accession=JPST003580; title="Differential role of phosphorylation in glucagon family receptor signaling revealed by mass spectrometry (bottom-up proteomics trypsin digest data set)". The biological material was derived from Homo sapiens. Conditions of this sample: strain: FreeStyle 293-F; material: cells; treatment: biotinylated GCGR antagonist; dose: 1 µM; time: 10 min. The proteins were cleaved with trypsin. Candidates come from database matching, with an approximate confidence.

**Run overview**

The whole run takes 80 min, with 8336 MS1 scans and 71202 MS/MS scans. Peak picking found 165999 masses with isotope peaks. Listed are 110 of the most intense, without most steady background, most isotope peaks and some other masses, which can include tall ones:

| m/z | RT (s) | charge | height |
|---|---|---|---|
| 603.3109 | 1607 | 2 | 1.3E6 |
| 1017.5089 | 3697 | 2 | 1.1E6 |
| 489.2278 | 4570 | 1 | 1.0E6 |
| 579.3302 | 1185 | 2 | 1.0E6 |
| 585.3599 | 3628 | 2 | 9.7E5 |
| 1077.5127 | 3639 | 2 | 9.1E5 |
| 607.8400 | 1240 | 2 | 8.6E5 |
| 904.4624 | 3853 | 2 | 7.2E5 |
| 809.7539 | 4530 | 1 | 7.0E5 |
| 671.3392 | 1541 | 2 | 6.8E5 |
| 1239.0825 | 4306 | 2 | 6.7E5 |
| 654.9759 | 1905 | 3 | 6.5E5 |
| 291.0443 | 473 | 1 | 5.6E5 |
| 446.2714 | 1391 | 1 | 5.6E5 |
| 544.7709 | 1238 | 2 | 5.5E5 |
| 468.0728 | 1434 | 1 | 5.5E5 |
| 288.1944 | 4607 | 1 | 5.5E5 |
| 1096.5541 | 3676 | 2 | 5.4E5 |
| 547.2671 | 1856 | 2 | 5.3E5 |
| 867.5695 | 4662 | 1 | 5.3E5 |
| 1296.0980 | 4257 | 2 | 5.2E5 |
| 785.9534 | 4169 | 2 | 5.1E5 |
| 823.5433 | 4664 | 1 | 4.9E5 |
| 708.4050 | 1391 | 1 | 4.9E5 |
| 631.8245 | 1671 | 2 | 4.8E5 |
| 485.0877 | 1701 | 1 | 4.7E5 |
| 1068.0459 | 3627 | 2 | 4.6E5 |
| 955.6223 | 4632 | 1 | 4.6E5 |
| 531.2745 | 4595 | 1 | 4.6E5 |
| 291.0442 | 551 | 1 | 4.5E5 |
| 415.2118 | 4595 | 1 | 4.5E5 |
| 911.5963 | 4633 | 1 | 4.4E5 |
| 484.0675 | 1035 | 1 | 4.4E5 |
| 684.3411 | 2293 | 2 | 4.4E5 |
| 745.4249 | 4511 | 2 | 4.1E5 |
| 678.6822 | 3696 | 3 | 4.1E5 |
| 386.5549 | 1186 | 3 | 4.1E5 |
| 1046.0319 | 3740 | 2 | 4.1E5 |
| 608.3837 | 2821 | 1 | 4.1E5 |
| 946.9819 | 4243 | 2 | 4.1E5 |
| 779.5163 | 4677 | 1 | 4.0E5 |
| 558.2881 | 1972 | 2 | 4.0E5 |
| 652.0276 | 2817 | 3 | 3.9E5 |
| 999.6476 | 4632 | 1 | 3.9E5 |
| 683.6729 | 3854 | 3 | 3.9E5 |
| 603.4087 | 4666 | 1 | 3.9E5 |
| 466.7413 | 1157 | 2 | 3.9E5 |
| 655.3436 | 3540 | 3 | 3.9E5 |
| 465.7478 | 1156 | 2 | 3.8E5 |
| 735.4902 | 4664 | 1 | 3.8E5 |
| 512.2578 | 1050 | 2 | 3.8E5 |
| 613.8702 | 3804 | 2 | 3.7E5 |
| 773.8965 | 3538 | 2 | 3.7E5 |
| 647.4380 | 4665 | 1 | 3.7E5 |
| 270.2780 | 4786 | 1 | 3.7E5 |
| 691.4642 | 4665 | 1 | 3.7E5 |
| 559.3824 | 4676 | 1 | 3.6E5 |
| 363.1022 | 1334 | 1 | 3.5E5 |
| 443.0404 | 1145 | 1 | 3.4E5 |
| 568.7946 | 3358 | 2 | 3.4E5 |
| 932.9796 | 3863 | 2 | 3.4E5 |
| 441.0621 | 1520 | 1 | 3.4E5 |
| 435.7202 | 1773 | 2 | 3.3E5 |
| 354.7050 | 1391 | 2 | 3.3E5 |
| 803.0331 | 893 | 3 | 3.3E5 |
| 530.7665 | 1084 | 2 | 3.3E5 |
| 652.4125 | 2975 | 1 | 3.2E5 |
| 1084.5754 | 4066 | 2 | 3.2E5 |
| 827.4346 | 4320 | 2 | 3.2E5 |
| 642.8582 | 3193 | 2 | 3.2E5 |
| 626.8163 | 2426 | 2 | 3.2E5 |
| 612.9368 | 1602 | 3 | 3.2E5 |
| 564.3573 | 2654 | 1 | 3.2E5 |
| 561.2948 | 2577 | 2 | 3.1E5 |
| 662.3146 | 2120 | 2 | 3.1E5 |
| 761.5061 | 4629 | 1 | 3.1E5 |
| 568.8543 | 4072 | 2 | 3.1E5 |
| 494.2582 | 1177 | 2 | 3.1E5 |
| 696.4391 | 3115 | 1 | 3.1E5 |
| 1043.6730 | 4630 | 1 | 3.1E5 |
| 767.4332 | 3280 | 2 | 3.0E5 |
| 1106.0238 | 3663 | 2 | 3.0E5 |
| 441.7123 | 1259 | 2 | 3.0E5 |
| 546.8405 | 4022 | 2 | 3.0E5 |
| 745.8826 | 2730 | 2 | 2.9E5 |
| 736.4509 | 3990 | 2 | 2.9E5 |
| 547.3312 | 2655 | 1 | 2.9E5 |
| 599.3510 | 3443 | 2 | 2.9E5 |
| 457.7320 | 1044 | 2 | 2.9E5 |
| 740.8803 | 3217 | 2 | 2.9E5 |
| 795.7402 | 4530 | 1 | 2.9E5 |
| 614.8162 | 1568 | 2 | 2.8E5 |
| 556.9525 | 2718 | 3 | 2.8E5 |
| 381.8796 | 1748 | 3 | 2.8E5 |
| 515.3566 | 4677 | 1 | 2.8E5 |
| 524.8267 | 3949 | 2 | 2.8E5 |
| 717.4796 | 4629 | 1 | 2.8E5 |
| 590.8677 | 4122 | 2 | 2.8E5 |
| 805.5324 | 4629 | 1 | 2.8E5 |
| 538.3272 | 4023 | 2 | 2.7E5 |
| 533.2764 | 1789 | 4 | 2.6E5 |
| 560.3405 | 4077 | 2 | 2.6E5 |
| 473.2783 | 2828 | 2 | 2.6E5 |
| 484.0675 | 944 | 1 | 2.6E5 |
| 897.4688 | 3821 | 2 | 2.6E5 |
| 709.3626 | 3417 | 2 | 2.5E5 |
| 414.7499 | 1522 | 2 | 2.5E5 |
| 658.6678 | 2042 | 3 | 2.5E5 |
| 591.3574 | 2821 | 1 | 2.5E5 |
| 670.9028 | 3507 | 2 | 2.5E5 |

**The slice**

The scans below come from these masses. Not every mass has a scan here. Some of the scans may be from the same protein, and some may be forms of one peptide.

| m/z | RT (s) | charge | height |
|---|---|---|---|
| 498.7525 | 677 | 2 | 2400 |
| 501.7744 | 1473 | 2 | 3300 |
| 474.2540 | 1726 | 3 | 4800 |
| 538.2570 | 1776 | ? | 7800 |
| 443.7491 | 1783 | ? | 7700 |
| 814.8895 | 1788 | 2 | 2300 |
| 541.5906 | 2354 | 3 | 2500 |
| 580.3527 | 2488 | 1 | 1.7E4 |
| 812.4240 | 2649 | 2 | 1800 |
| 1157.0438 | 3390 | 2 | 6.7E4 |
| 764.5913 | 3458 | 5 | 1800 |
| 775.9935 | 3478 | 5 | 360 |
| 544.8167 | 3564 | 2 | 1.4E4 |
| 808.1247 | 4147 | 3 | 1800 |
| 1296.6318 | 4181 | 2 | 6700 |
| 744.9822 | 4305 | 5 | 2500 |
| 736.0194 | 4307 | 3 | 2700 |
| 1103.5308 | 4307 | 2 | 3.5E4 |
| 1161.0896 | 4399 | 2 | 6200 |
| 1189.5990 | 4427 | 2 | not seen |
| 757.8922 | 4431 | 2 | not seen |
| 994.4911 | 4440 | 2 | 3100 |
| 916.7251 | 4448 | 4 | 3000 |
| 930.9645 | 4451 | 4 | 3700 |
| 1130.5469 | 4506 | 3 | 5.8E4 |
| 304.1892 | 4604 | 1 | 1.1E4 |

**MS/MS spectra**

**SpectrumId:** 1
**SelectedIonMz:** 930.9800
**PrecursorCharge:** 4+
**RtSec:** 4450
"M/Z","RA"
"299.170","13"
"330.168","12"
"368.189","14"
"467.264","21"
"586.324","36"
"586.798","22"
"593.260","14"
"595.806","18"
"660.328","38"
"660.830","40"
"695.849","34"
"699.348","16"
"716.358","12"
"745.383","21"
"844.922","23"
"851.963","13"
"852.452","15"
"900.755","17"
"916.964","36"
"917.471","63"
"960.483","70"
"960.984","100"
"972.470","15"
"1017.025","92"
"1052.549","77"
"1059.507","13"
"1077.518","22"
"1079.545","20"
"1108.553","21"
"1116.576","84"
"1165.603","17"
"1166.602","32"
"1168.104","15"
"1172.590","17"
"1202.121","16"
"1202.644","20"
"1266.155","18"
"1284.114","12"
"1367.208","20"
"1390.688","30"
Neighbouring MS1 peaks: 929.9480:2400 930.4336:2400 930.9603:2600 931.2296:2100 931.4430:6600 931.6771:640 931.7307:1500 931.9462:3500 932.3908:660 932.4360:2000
Candidate sequences: unidentified

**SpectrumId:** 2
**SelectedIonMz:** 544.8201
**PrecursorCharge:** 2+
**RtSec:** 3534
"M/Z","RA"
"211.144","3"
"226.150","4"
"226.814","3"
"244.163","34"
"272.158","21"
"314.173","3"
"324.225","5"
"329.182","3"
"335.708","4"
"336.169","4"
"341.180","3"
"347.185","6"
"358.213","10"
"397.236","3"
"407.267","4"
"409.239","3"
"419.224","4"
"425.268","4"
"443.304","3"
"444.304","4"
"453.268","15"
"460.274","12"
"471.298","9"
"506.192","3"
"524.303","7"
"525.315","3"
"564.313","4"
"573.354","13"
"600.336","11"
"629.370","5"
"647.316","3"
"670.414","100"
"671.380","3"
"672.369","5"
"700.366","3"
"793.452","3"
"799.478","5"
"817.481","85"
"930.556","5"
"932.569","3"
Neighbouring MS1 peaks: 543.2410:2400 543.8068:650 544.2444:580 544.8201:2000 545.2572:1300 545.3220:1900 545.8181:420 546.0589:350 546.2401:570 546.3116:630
Candidate sequences: {"[Carbamidomethyl]-TLFPLIEAK": 0.85}
From: X-ray repair cross-complementing protein 5 (XRCC5, P13010)
Peak labels: PL internal at 211.144, a2 at 244.163, b2 at 272.158, PLI internal at 324.225, y3-H2O at 329.182, y6^2 at 335.708, y3 at 347.185, y7^2 at 409.239, b3 at 419.224, PLIE internal at 453.268, y4 at 460.274, PLIEA internal at 524.303, y5 at 573.354, b5 at 629.370, y6 at 670.414, y7-H2O at 799.478, y7 at 817.481, y8 at 930.556

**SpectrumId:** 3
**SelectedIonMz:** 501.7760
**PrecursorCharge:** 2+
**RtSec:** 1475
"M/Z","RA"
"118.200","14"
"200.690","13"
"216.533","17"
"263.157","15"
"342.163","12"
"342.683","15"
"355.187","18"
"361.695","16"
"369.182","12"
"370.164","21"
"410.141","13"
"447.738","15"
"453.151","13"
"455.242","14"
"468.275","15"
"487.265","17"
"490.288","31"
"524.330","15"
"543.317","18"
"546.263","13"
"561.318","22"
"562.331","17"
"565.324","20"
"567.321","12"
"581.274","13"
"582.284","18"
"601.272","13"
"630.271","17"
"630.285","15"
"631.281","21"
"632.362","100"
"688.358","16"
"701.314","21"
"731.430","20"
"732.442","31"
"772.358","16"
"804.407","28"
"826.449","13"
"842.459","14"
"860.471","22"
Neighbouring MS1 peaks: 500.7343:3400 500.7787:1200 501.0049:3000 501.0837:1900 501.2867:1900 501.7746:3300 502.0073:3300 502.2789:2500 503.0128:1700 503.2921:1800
Candidate sequences: {"AAEVAATEIK": 0.99}
From: Heterogeneous nuclear ribonucleoprotein M (HNRNPM, P52272)
Peak labels: y4 at 490.288, y5-H2O at 543.317, y5 at 561.318, y6 at 632.362, y7 at 731.430, y8-H2O at 842.459, y8 at 860.471

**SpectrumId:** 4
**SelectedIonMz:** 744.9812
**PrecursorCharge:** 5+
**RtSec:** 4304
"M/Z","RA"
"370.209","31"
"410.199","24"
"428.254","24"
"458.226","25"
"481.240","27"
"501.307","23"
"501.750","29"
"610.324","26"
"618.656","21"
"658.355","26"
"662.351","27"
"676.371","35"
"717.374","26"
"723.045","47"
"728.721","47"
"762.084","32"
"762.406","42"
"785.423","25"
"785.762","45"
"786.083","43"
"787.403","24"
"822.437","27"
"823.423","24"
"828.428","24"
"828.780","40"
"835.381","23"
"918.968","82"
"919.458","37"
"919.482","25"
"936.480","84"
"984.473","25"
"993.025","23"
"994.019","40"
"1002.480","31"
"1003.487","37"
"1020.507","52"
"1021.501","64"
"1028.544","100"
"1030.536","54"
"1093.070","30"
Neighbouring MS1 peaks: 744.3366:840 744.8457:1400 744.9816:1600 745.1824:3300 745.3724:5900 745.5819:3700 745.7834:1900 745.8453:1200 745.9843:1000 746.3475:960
Candidate sequences: no confident match

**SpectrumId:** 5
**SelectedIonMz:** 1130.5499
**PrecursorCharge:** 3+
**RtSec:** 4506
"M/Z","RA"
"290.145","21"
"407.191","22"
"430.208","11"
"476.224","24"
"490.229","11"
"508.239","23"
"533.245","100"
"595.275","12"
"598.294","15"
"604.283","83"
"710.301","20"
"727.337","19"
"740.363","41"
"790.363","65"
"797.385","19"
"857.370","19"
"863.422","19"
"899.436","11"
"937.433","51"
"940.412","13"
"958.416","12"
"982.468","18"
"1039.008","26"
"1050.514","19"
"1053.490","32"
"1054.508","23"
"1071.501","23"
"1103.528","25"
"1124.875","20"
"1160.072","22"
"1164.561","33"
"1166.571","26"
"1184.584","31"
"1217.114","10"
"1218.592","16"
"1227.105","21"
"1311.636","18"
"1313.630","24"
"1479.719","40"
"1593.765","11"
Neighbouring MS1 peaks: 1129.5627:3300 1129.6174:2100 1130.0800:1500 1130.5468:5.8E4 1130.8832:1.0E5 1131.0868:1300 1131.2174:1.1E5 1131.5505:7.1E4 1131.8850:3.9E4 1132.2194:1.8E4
Candidate sequences: {"ATYATSDFTLLELNNAANPAFNLFWAGWDR": 0.99}
From: Protease 1 (P15636, Achromobacter lyticus), a common contaminant
Peak labels: y2 at 290.145, b4 at 407.191, NPAF internal at 430.208, y3 at 476.224, b5-H2O at 490.229, b5 at 508.239, y4 at 533.245, b6 at 595.275, y5 at 604.283, b7 at 710.301, y12^2 at 740.363, y6 at 790.363, y13^2 at 797.385, b8 at 857.370, y7 at 937.433, b9-H2O at 940.412, b9 at 958.416, y17^2 at 982.468, y18^2 at 1039.008, y8 at 1050.514, b10-H2O at 1053.490, b10 at 1071.501, y19^2 at 1103.528, prec-NH3^3 at 1124.875, y20^2 at 1160.072, y9 at 1164.561, b11-H2O at 1166.571, b11 at 1184.584, y10 at 1311.636, b12 at 1313.630, y12 at 1479.719, y13 at 1593.765

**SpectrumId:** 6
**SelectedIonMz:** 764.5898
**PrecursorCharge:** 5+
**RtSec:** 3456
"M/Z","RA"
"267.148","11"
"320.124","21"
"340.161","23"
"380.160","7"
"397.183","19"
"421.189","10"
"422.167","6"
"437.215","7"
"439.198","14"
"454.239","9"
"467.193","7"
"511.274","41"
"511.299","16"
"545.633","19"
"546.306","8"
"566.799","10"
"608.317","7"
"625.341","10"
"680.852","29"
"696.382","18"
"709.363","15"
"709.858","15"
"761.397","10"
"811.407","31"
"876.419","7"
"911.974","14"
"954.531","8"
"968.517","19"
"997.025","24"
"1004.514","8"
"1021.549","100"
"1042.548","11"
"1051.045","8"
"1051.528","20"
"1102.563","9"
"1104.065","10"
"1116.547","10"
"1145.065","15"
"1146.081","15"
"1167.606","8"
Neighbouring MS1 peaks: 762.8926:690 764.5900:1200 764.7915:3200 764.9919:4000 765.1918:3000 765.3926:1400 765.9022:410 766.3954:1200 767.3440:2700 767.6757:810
Candidate sequences: {"GDFFPPERPQQLPHGLGGIGMGLGPGGQPIDANHLNK": 0.90}
From: Heterogeneous nuclear ribonucleoprotein M (HNRNPM, P52272)
Peak labels: b3 at 320.124, PGGQ internal at 340.161, PGGQP internal at 437.215, a4 at 439.198, y13^3 at 454.239, b4 at 467.193, y9^2 at 511.274, y4 at 511.299, y5-NH3 at 608.317, y5 at 625.341, y13^2 at 680.852, y6 at 696.382, y14^2 at 709.363, y7 at 811.407, y9-NH3 at 1004.514, y9 at 1021.549, b20^2 at 1051.045, b21^2 at 1116.547, b22^2 at 1145.065

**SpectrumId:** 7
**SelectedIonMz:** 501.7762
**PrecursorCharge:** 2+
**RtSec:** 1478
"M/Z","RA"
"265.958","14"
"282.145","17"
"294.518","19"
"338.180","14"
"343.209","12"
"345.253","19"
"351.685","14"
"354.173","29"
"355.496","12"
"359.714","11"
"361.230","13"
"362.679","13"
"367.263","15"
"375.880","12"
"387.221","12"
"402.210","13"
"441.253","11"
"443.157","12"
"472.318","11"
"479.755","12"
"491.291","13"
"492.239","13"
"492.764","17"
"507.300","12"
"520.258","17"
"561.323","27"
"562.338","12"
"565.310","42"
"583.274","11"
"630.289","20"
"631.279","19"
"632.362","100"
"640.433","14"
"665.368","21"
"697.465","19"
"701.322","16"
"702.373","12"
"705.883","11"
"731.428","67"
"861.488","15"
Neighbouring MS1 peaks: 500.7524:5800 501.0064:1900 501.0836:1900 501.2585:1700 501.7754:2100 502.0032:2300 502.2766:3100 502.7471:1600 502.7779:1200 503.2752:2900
Same precursor as scan 3 and at about the same time. Shared peaks include scan 3's y5, y6 and y7.
Candidate sequences: {"AAEVAATEIK": 0.75}
From: Heterogeneous nuclear ribonucleoprotein M (HNRNPM, P52272), if the peptide is right
Peak labels: prec-H2O^2 at 492.764, y5 at 561.323, y6 at 632.362, y7 at 731.428

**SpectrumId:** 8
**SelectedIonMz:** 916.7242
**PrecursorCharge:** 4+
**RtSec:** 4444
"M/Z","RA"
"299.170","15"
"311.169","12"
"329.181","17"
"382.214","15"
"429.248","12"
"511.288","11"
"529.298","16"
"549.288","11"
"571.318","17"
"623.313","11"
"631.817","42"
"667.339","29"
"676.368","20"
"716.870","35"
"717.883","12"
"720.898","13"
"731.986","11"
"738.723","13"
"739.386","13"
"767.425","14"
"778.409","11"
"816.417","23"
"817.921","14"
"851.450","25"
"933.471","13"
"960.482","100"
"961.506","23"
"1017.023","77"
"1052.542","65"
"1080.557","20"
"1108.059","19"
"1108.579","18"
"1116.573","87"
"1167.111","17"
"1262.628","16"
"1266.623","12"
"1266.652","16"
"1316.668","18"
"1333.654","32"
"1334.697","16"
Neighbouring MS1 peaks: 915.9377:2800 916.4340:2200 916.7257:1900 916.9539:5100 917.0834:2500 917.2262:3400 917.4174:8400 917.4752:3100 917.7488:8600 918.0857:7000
Candidate sequences: {"GIGTVTFEQSIEAVQAISMFNGQLLFDRPMHVK": 0.90}
From: Heterogeneous nuclear ribonucleoprotein M (HNRNPM, P52272)
Peak labels: AVQ internal at 299.170, b4-H2O at 311.169, b4 at 329.181, b6-H2O at 511.288, b6 at 529.298, b7 at 676.368, y12^2 at 720.898, y6 at 767.425, y14^2 at 851.450, b9 at 933.471, y16^2 at 960.482, y17^2 at 1017.023, y18^2 at 1052.542, y19-NH3^2 at 1108.059, y19^2 at 1116.573, b12 at 1262.628, b13 at 1333.654

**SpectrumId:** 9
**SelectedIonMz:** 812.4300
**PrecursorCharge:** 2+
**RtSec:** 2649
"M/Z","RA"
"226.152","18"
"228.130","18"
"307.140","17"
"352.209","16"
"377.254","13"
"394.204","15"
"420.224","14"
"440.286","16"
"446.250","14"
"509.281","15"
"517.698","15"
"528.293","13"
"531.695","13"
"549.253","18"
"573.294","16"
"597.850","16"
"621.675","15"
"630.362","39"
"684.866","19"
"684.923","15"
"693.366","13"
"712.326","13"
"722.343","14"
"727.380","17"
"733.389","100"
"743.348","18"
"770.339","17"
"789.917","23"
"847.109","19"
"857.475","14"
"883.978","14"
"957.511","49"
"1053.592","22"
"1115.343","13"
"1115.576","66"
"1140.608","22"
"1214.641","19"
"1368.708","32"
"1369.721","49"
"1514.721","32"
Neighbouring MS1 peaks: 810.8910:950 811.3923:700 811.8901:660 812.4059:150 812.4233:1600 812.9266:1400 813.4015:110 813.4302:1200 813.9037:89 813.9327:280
Candidate sequences: {"[Carbamidomethyl]-TPPGVSAPTEPLLC[Carbamidomethyl]K": 0.90}
From: RNA-binding motif, single-stranded-interacting protein 1 (RBMS1, P29558)
Peak labels: a2 at 228.130, y2 at 307.140, y3 at 420.224, b5 at 509.281, y5 at 630.362, y13^2 at 684.866, y14^2 at 733.389, y8 at 957.511, y10 at 1115.576, y11 at 1214.641, y13 at 1368.708, y13 isotope at 1369.721

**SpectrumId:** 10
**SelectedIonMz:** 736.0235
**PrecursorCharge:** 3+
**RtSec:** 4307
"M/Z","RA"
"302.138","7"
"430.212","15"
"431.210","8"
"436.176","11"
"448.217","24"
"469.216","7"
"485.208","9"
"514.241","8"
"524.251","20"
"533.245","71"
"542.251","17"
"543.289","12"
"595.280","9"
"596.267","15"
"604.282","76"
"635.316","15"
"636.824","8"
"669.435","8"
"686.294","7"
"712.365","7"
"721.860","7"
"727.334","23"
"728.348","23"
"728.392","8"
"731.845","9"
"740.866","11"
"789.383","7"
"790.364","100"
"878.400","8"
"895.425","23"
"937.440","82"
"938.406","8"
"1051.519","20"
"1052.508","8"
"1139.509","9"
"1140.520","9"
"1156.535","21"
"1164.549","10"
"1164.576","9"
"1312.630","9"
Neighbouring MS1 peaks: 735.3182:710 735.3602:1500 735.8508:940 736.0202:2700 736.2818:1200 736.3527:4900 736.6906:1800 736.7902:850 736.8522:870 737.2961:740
Compared with scan 5, the neutral mass is about 1183.58 Da lighter. Recurring here: that scan's y4, y5, y6, y7 and y9.
Candidate sequences: {"ELNNAANPAFNLFWAGWDR": 0.99}
From: Protease 1 (P15636, Achromobacter lyticus), a common contaminant
Peak labels: y7^2 at 469.216, b5-H2O at 524.251, y4 at 533.245, b5 at 542.251, PAFNL internal at 543.289, b6-H2O at 595.280, b6-NH3 at 596.267, y5 at 604.282, b7 at 727.334, y12-NH3^2 at 731.845, y6 at 790.364, b9-NH3 at 878.400, b9 at 895.425, y7 at 937.440, b11-NH3 at 1139.509, b11-NH3 isotope at 1140.520, b11 at 1156.535, y9 at 1164.549

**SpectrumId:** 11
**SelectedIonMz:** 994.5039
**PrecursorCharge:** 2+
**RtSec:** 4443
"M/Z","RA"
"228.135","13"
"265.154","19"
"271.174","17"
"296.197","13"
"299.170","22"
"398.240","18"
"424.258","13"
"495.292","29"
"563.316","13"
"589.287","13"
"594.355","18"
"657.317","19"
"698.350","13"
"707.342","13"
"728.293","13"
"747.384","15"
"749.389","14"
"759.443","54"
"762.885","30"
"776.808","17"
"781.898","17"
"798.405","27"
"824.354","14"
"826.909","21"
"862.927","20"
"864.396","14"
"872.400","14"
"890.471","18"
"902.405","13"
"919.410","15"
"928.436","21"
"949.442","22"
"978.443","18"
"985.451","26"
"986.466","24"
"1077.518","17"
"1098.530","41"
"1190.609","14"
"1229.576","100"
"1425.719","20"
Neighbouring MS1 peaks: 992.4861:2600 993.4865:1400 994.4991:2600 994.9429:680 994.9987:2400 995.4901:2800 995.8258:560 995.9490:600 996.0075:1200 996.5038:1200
Candidate sequences: {"ILDDEAAQELMPVVAGAVF": 0.90}
From: Nuclear pore complex protein Nup205 (NUP205, Q92621)
Peak labels: VAG internal at 228.135, y2 at 265.154, PVV internal at 296.197, VAGA internal at 299.170, PVVAG internal at 424.258, PVVAGA internal at 495.292, y6 at 563.316, b6 at 657.317, y8 at 759.443, y9 at 890.471, b9 at 985.451, b10 at 1098.530, b11 at 1229.576, b13 at 1425.719

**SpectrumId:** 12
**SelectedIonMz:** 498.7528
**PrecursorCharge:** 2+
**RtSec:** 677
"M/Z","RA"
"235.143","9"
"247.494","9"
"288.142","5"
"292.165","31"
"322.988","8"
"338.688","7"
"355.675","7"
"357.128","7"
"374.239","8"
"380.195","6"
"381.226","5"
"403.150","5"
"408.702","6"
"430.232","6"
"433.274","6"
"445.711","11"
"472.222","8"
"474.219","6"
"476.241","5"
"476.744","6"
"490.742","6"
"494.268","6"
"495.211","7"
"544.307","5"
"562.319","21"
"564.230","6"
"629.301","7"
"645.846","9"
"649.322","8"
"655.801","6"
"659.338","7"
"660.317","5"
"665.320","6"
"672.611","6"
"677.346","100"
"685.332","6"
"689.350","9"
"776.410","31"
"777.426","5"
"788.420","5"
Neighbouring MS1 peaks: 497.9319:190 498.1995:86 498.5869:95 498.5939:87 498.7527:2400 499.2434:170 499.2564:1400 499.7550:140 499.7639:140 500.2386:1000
Candidate sequences: {"[Carbamidomethyl]-YVDEASKK": 0.85}
From: Small ribosomal subunit protein uS9 (RPS16, P62249)
Peak labels: a2 at 292.165, y7-NH3^2 at 380.195, y4 at 433.274, y5-H2O at 544.307, y5 at 562.319, b4 at 564.230, y6-H2O at 659.338, y6-NH3 at 660.317, y6 at 677.346, y7 at 776.410

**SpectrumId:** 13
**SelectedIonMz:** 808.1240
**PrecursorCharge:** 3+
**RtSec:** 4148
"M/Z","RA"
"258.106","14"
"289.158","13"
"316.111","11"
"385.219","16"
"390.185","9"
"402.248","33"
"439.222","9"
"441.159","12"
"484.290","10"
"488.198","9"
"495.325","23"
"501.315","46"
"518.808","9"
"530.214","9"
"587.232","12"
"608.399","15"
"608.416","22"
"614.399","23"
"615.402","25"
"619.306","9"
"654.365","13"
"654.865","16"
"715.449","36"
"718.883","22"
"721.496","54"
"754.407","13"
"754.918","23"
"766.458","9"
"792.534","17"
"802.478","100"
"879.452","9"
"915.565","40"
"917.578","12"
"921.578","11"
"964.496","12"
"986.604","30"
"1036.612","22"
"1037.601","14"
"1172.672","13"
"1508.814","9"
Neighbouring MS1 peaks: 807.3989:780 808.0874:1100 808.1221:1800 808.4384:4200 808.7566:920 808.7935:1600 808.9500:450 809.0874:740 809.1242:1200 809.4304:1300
Candidate sequences: {"[Carbamidomethyl]-KPLVIIAEDVDGEALSTLVLNR": 0.70}
From: 60 kDa heat shock protein, mitochondrial (HSPD1, P10809), if the peptide is right
Peak labels: y2 at 289.158, y3-NH3 at 385.219, y3 at 402.248, y4-NH3 at 484.290, b4 at 495.325, y4 at 501.315, b9^2 at 518.808, b5 at 608.416, y5 at 614.399, b12^2 at 654.365, b12^2 isotope at 654.865, y6 at 715.449, b13^2 at 718.883, b6 at 721.496, b14^2 at 754.407, b7 at 792.534, y7 at 802.478, y8 at 915.565, b8 at 921.578, y9 at 986.604, b9 at 1036.612, y11 at 1172.672

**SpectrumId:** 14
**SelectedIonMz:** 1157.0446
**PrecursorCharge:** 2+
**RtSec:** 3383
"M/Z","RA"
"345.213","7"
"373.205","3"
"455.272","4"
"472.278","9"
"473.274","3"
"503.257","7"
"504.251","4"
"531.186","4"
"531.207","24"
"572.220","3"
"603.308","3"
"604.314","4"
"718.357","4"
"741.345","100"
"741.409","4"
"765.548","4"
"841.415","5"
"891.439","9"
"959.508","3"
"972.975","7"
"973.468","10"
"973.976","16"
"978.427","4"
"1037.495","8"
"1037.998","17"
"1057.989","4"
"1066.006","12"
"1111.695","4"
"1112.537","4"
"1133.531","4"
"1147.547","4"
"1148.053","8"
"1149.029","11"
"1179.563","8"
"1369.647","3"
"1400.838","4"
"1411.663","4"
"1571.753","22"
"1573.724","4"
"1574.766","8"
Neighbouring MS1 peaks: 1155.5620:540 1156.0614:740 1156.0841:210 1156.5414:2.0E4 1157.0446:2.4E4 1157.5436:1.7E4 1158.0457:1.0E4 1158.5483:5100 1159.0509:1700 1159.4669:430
Candidate sequences: none found

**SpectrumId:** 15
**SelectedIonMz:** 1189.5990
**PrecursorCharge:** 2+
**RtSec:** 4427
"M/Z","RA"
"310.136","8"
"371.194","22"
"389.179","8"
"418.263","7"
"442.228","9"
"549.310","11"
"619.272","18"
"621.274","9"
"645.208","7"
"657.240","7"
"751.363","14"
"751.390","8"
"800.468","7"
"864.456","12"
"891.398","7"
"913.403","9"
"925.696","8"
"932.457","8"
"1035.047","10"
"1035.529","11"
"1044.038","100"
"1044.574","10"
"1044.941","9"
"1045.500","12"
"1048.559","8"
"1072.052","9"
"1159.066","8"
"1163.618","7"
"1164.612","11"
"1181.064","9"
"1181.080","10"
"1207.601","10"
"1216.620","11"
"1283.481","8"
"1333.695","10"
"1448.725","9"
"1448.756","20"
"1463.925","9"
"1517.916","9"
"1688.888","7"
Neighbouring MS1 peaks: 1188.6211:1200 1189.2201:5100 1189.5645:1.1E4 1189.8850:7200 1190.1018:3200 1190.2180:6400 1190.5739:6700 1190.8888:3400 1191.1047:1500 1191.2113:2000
Candidate sequences: {"[Carbamidomethyl]-YAPTEAQLNAVDALIDSMSLAK": 0.70}
From: X-ray repair cross-complementing protein 5 (XRCC5, P13010), if the peptide is right
Peak labels: b3 at 389.179, y4 at 418.263, EAQL internal at 442.228, y5 at 549.310, b5 at 619.272, y7 at 751.363, y8 at 864.456, y20-H2O^2 at 1035.047, y20-NH3^2 at 1035.529, y20^2 at 1044.038, b9 at 1045.500, y10 at 1048.559, y11 at 1163.618, prec-NH3^2 at 1181.080, y13 at 1333.695, y16 at 1688.888

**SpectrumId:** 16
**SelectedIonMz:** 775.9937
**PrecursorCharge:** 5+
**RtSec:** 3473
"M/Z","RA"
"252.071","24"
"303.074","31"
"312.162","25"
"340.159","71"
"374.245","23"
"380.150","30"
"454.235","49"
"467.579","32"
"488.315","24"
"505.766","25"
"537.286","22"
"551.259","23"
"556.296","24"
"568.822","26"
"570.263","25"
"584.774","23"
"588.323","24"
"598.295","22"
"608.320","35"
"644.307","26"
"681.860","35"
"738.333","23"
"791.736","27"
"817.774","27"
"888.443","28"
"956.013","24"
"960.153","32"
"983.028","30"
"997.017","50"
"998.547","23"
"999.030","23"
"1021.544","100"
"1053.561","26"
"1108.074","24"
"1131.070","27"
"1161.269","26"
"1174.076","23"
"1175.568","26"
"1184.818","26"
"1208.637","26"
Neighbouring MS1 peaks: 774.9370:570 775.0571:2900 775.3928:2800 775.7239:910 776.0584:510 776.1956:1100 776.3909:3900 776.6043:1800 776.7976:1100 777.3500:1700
Candidate sequences: not identified

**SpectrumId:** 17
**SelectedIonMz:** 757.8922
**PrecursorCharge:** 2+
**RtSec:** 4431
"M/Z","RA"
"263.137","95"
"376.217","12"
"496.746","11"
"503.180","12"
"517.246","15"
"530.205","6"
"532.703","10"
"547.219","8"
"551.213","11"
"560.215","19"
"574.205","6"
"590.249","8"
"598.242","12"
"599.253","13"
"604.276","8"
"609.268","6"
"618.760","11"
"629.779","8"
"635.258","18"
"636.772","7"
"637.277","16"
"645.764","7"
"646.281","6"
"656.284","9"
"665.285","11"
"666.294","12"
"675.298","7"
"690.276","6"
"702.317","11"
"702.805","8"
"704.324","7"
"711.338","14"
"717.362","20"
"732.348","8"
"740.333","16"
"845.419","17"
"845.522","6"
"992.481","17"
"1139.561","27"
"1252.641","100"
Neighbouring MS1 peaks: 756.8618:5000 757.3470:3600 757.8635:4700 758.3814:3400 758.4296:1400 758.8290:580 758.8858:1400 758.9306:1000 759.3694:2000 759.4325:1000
Candidate sequences: {"KC[Carbamidomethyl]DISLQFFLPF": 0.99}
From: X-ray repair cross-complementing protein 5 (XRCC5, P13010)
Peak labels: y2 at 263.137, y3 at 376.217, b8^2 at 496.746, b4 at 517.246, b5 at 604.276, b6 at 717.362, b7 at 845.419, b8 at 992.481, b9 at 1139.561, b10 at 1252.641

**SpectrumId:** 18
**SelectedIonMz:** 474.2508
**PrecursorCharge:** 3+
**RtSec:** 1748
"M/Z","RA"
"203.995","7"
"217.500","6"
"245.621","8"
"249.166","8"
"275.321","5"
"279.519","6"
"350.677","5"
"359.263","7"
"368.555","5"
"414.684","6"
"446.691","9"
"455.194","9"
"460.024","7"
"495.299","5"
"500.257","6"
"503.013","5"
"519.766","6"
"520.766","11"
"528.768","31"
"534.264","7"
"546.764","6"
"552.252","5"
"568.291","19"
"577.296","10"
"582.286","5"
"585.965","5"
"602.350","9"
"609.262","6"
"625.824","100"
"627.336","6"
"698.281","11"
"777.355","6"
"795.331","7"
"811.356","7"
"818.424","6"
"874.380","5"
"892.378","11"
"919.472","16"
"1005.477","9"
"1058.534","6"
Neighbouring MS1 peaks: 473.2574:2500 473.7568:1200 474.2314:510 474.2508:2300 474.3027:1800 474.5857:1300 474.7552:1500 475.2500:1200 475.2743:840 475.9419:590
Candidate sequences: {"GLPPHTTDQDLVK": 0.99}
From: RNA-binding motif, single-stranded-interacting protein 1 (RBMS1, P29558)
Peak labels: y6-NH3^2 at 350.677, y3 at 359.263, y9-H2O^2 at 519.766, y9^2 at 528.768, PPHTT internal at 534.264, y10-H2O^2 at 568.291, y10^2 at 577.296, y5 at 602.350, y11^2 at 625.824, y7 at 818.424, y8 at 919.472

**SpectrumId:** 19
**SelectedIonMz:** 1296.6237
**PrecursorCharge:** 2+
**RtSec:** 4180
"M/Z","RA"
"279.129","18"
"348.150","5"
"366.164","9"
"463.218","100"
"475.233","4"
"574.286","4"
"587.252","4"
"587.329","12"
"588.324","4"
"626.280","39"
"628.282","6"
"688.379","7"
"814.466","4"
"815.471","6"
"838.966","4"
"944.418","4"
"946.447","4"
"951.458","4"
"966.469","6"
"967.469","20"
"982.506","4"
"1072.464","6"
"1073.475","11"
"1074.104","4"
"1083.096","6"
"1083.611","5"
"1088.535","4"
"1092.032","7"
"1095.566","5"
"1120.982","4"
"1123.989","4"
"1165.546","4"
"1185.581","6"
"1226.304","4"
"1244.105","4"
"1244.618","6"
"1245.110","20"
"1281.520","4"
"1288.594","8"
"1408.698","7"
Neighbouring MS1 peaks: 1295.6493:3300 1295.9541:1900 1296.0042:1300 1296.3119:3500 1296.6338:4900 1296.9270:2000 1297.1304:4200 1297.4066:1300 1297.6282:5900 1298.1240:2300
Candidate sequences: {"LAGMTLTYDPTTAAIQNGFYPSPY": 0.90}
From: RNA-binding motif, single-stranded-interacting protein 1 (RBMS1, P29558)
Peak labels: y2 at 279.129, y3-H2O at 348.150, y3 at 366.164, y4 at 463.218, b6 at 587.329, y5 at 626.280, b7 at 688.379, y8 at 944.418, b9 at 966.469, y9 at 1072.464, y10 at 1185.581

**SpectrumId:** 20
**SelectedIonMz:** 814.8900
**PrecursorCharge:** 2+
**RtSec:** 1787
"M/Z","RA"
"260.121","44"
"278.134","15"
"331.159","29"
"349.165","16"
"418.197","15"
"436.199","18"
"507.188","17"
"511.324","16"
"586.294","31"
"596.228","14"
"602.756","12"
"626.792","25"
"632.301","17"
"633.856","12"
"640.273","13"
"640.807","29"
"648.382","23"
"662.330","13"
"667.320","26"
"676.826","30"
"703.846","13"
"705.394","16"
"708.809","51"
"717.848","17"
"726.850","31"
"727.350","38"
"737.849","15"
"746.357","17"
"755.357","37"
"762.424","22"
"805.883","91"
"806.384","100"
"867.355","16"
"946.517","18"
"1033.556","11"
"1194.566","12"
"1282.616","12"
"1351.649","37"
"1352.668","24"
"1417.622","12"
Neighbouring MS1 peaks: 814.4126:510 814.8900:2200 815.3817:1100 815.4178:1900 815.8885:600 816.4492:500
Candidate sequences: {"VLGQLHGGPSSC[Carbamidomethyl]SATGT": 0.99}
From: Protease 1 (P15636, Achromobacter lyticus), a common contaminant
Peak labels: y3-H2O at 260.121, y3 at 278.134, y4-H2O at 331.159, y5-H2O at 418.197, y5 at 436.199, b5 at 511.324, y6 at 596.228, b13-NH3^2 at 632.301, b13^2 at 640.807, b6 at 648.382, b14-H2O^2 at 667.320, b7 at 705.394, y15^2 at 708.809, b15-H2O^2 at 717.848, b15^2 at 726.850, b15^2 isotope at 727.350, b16-H2O^2 at 746.357, b16^2 at 755.357, b8 at 762.424, prec-H2O^2 at 805.883, prec-NH3^2 at 806.384, y9 at 867.355, b10 at 946.517, b11 at 1033.556, b14 at 1351.649

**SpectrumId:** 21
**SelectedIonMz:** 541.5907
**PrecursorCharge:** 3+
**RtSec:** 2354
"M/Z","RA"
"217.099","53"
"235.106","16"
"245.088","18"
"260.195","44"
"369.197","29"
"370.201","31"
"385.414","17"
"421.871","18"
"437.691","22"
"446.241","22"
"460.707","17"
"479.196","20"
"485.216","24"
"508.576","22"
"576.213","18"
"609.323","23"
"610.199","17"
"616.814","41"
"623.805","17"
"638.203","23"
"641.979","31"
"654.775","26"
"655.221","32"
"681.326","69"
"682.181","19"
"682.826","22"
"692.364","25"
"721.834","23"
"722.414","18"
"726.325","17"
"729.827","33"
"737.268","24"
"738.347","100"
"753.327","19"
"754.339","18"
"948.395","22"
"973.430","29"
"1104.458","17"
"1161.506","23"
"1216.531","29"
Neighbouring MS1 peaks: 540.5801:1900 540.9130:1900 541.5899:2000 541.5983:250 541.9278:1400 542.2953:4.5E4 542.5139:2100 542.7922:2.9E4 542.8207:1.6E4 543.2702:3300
Candidate sequences: {"FNEC[Carbamidomethyl]GH[Carbamidomethyl]VLYADIK": 0.70}
From: Heterogeneous nuclear ribonucleoprotein M (HNRNPM, P52272), if the peptide is right
Peak labels: b2-NH3 at 245.088, y2 at 260.195, y5 at 609.323, y10^2 at 616.814, y11^2 at 681.326, y6 at 722.414, b12-H2O^2 at 729.827, y12^2 at 738.347

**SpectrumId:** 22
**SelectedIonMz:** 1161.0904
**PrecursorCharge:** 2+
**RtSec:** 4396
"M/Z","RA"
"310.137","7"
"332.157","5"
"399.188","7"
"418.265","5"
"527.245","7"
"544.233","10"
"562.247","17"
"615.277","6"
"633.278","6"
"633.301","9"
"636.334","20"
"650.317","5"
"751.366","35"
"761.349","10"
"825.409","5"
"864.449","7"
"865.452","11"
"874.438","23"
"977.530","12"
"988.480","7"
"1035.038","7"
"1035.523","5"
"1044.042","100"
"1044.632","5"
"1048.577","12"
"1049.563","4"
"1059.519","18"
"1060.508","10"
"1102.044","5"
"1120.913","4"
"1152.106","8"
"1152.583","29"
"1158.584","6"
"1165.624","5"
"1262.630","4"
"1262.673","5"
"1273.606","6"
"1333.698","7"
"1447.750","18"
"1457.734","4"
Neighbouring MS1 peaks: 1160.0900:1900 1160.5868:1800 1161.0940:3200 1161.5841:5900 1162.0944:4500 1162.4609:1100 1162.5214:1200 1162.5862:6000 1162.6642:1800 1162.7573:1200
Candidate sequences: {"YAPTEAQLNAVDALIDSMSLAK": 0.99}
From: X-ray repair cross-complementing protein 5 (XRCC5, P13010)
Peak labels: b3 at 332.157, APTE internal at 399.188, y4 at 418.265, PTEAQ internal at 527.245, b5-H2O at 544.233, b5 at 562.247, b6-H2O at 615.277, b6 at 633.278, y6 at 636.334, y7 at 751.366, b7 at 761.349, y8 at 864.449, b8 at 874.438, y9 at 977.530, b9 at 988.480, y20-H2O^2 at 1035.038, y20-NH3^2 at 1035.523, y20^2 at 1044.042, y10 at 1048.577, b10 at 1059.519, prec-H2O^2 at 1152.106, prec-NH3^2 at 1152.583, b11 at 1158.584, y12 at 1262.673, b12 at 1273.606, y13 at 1333.698, y14 at 1447.750, b14 at 1457.734

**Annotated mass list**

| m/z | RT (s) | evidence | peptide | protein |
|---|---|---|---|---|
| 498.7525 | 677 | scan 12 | [Carbamidomethyl]-YVDEASKK | RPS16 |
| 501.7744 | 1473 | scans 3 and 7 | AAEVAATEIK | HNRNPM |
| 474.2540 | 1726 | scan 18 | GLPPHTTDQDLVK | RBMS1 |
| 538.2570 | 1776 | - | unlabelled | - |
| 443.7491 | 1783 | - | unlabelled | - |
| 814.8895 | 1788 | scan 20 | VLGQLHGGPSSC[Carbamidomethyl]SATGT | Protease 1 (P15636) of Achromobacter lyticus, a contaminant |
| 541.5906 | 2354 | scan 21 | FNEC[Carbamidomethyl]GH[Carbamidomethyl]VLYADIK (uncertain) | HNRNPM, if the peptide is right |
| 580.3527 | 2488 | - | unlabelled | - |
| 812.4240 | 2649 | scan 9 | [Carbamidomethyl]-TPPGVSAPTEPLLC[Carbamidomethyl]K | RBMS1 |
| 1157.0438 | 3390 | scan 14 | unlabelled | - |
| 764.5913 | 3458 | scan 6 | GDFFPPERPQQLPHGLGGIGMGLGPGGQPIDANHLNK | HNRNPM |
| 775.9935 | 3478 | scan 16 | unlabelled | - |
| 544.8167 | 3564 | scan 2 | [Carbamidomethyl]-TLFPLIEAK | XRCC5 |
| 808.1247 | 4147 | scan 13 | [Carbamidomethyl]-KPLVIIAEDVDGEALSTLVLNR (uncertain) | HSPD1, if the peptide is right |
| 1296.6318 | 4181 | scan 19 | LAGMTLTYDPTTAAIQNGFYPSPY | RBMS1 |
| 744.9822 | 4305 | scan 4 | unlabelled | - |
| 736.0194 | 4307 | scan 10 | ELNNAANPAFNLFWAGWDR | Protease 1 (P15636) of Achromobacter lyticus, a contaminant |
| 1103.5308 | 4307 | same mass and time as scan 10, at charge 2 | ELNNAANPAFNLFWAGWDR | Protease 1 (P15636) of Achromobacter lyticus, a contaminant |
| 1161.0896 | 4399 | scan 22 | YAPTEAQLNAVDALIDSMSLAK | XRCC5 |
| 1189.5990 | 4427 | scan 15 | [Carbamidomethyl]-YAPTEAQLNAVDALIDSMSLAK (uncertain) | XRCC5, if the peptide is right |
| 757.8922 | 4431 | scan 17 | KC[Carbamidomethyl]DISLQFFLPF | XRCC5 |
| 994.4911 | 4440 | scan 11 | ILDDEAAQELMPVVAGAVF | NUP205 |
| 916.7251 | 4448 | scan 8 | GIGTVTFEQSIEAVQAISMFNGQLLFDRPMHVK | HNRNPM |
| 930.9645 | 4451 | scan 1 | unlabelled | - |
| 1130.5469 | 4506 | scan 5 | ATYATSDFTLLELNNAANPAFNLFWAGWDR | Protease 1 (P15636) of Achromobacter lyticus, a contaminant |
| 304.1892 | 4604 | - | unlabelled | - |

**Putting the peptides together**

- Scans 2, 17 and 22: 3 peptides of X-ray repair cross-complementing protein 5 (XRCC5, P13010). These scans cover residues 156-167, 444-465 and 535-543 of its 732 residues. Scan 15 may belong here too.
- Scans 3, 6 and 8: 3 peptides of Heterogeneous nuclear ribonucleoprotein M (HNRNPM, P52272). These scans cover residues 8-17, 245-277 and 286-322 of its 730 residues. Scans 7 and 21 may belong here too.
- Scans 5, 10 and 20: 3 peptides of Protease 1 (P15636, Achromobacter lyticus), a common contaminant. These scans cover residues 312-341 and 410-426 of its 653 residues.
- Scans 9, 18 and 19: 3 peptides of RNA-binding motif, single-stranded-interacting protein 1 (RBMS1, P29558). These scans cover residues 68-80, 208-222 and 252-275 of its 406 residues.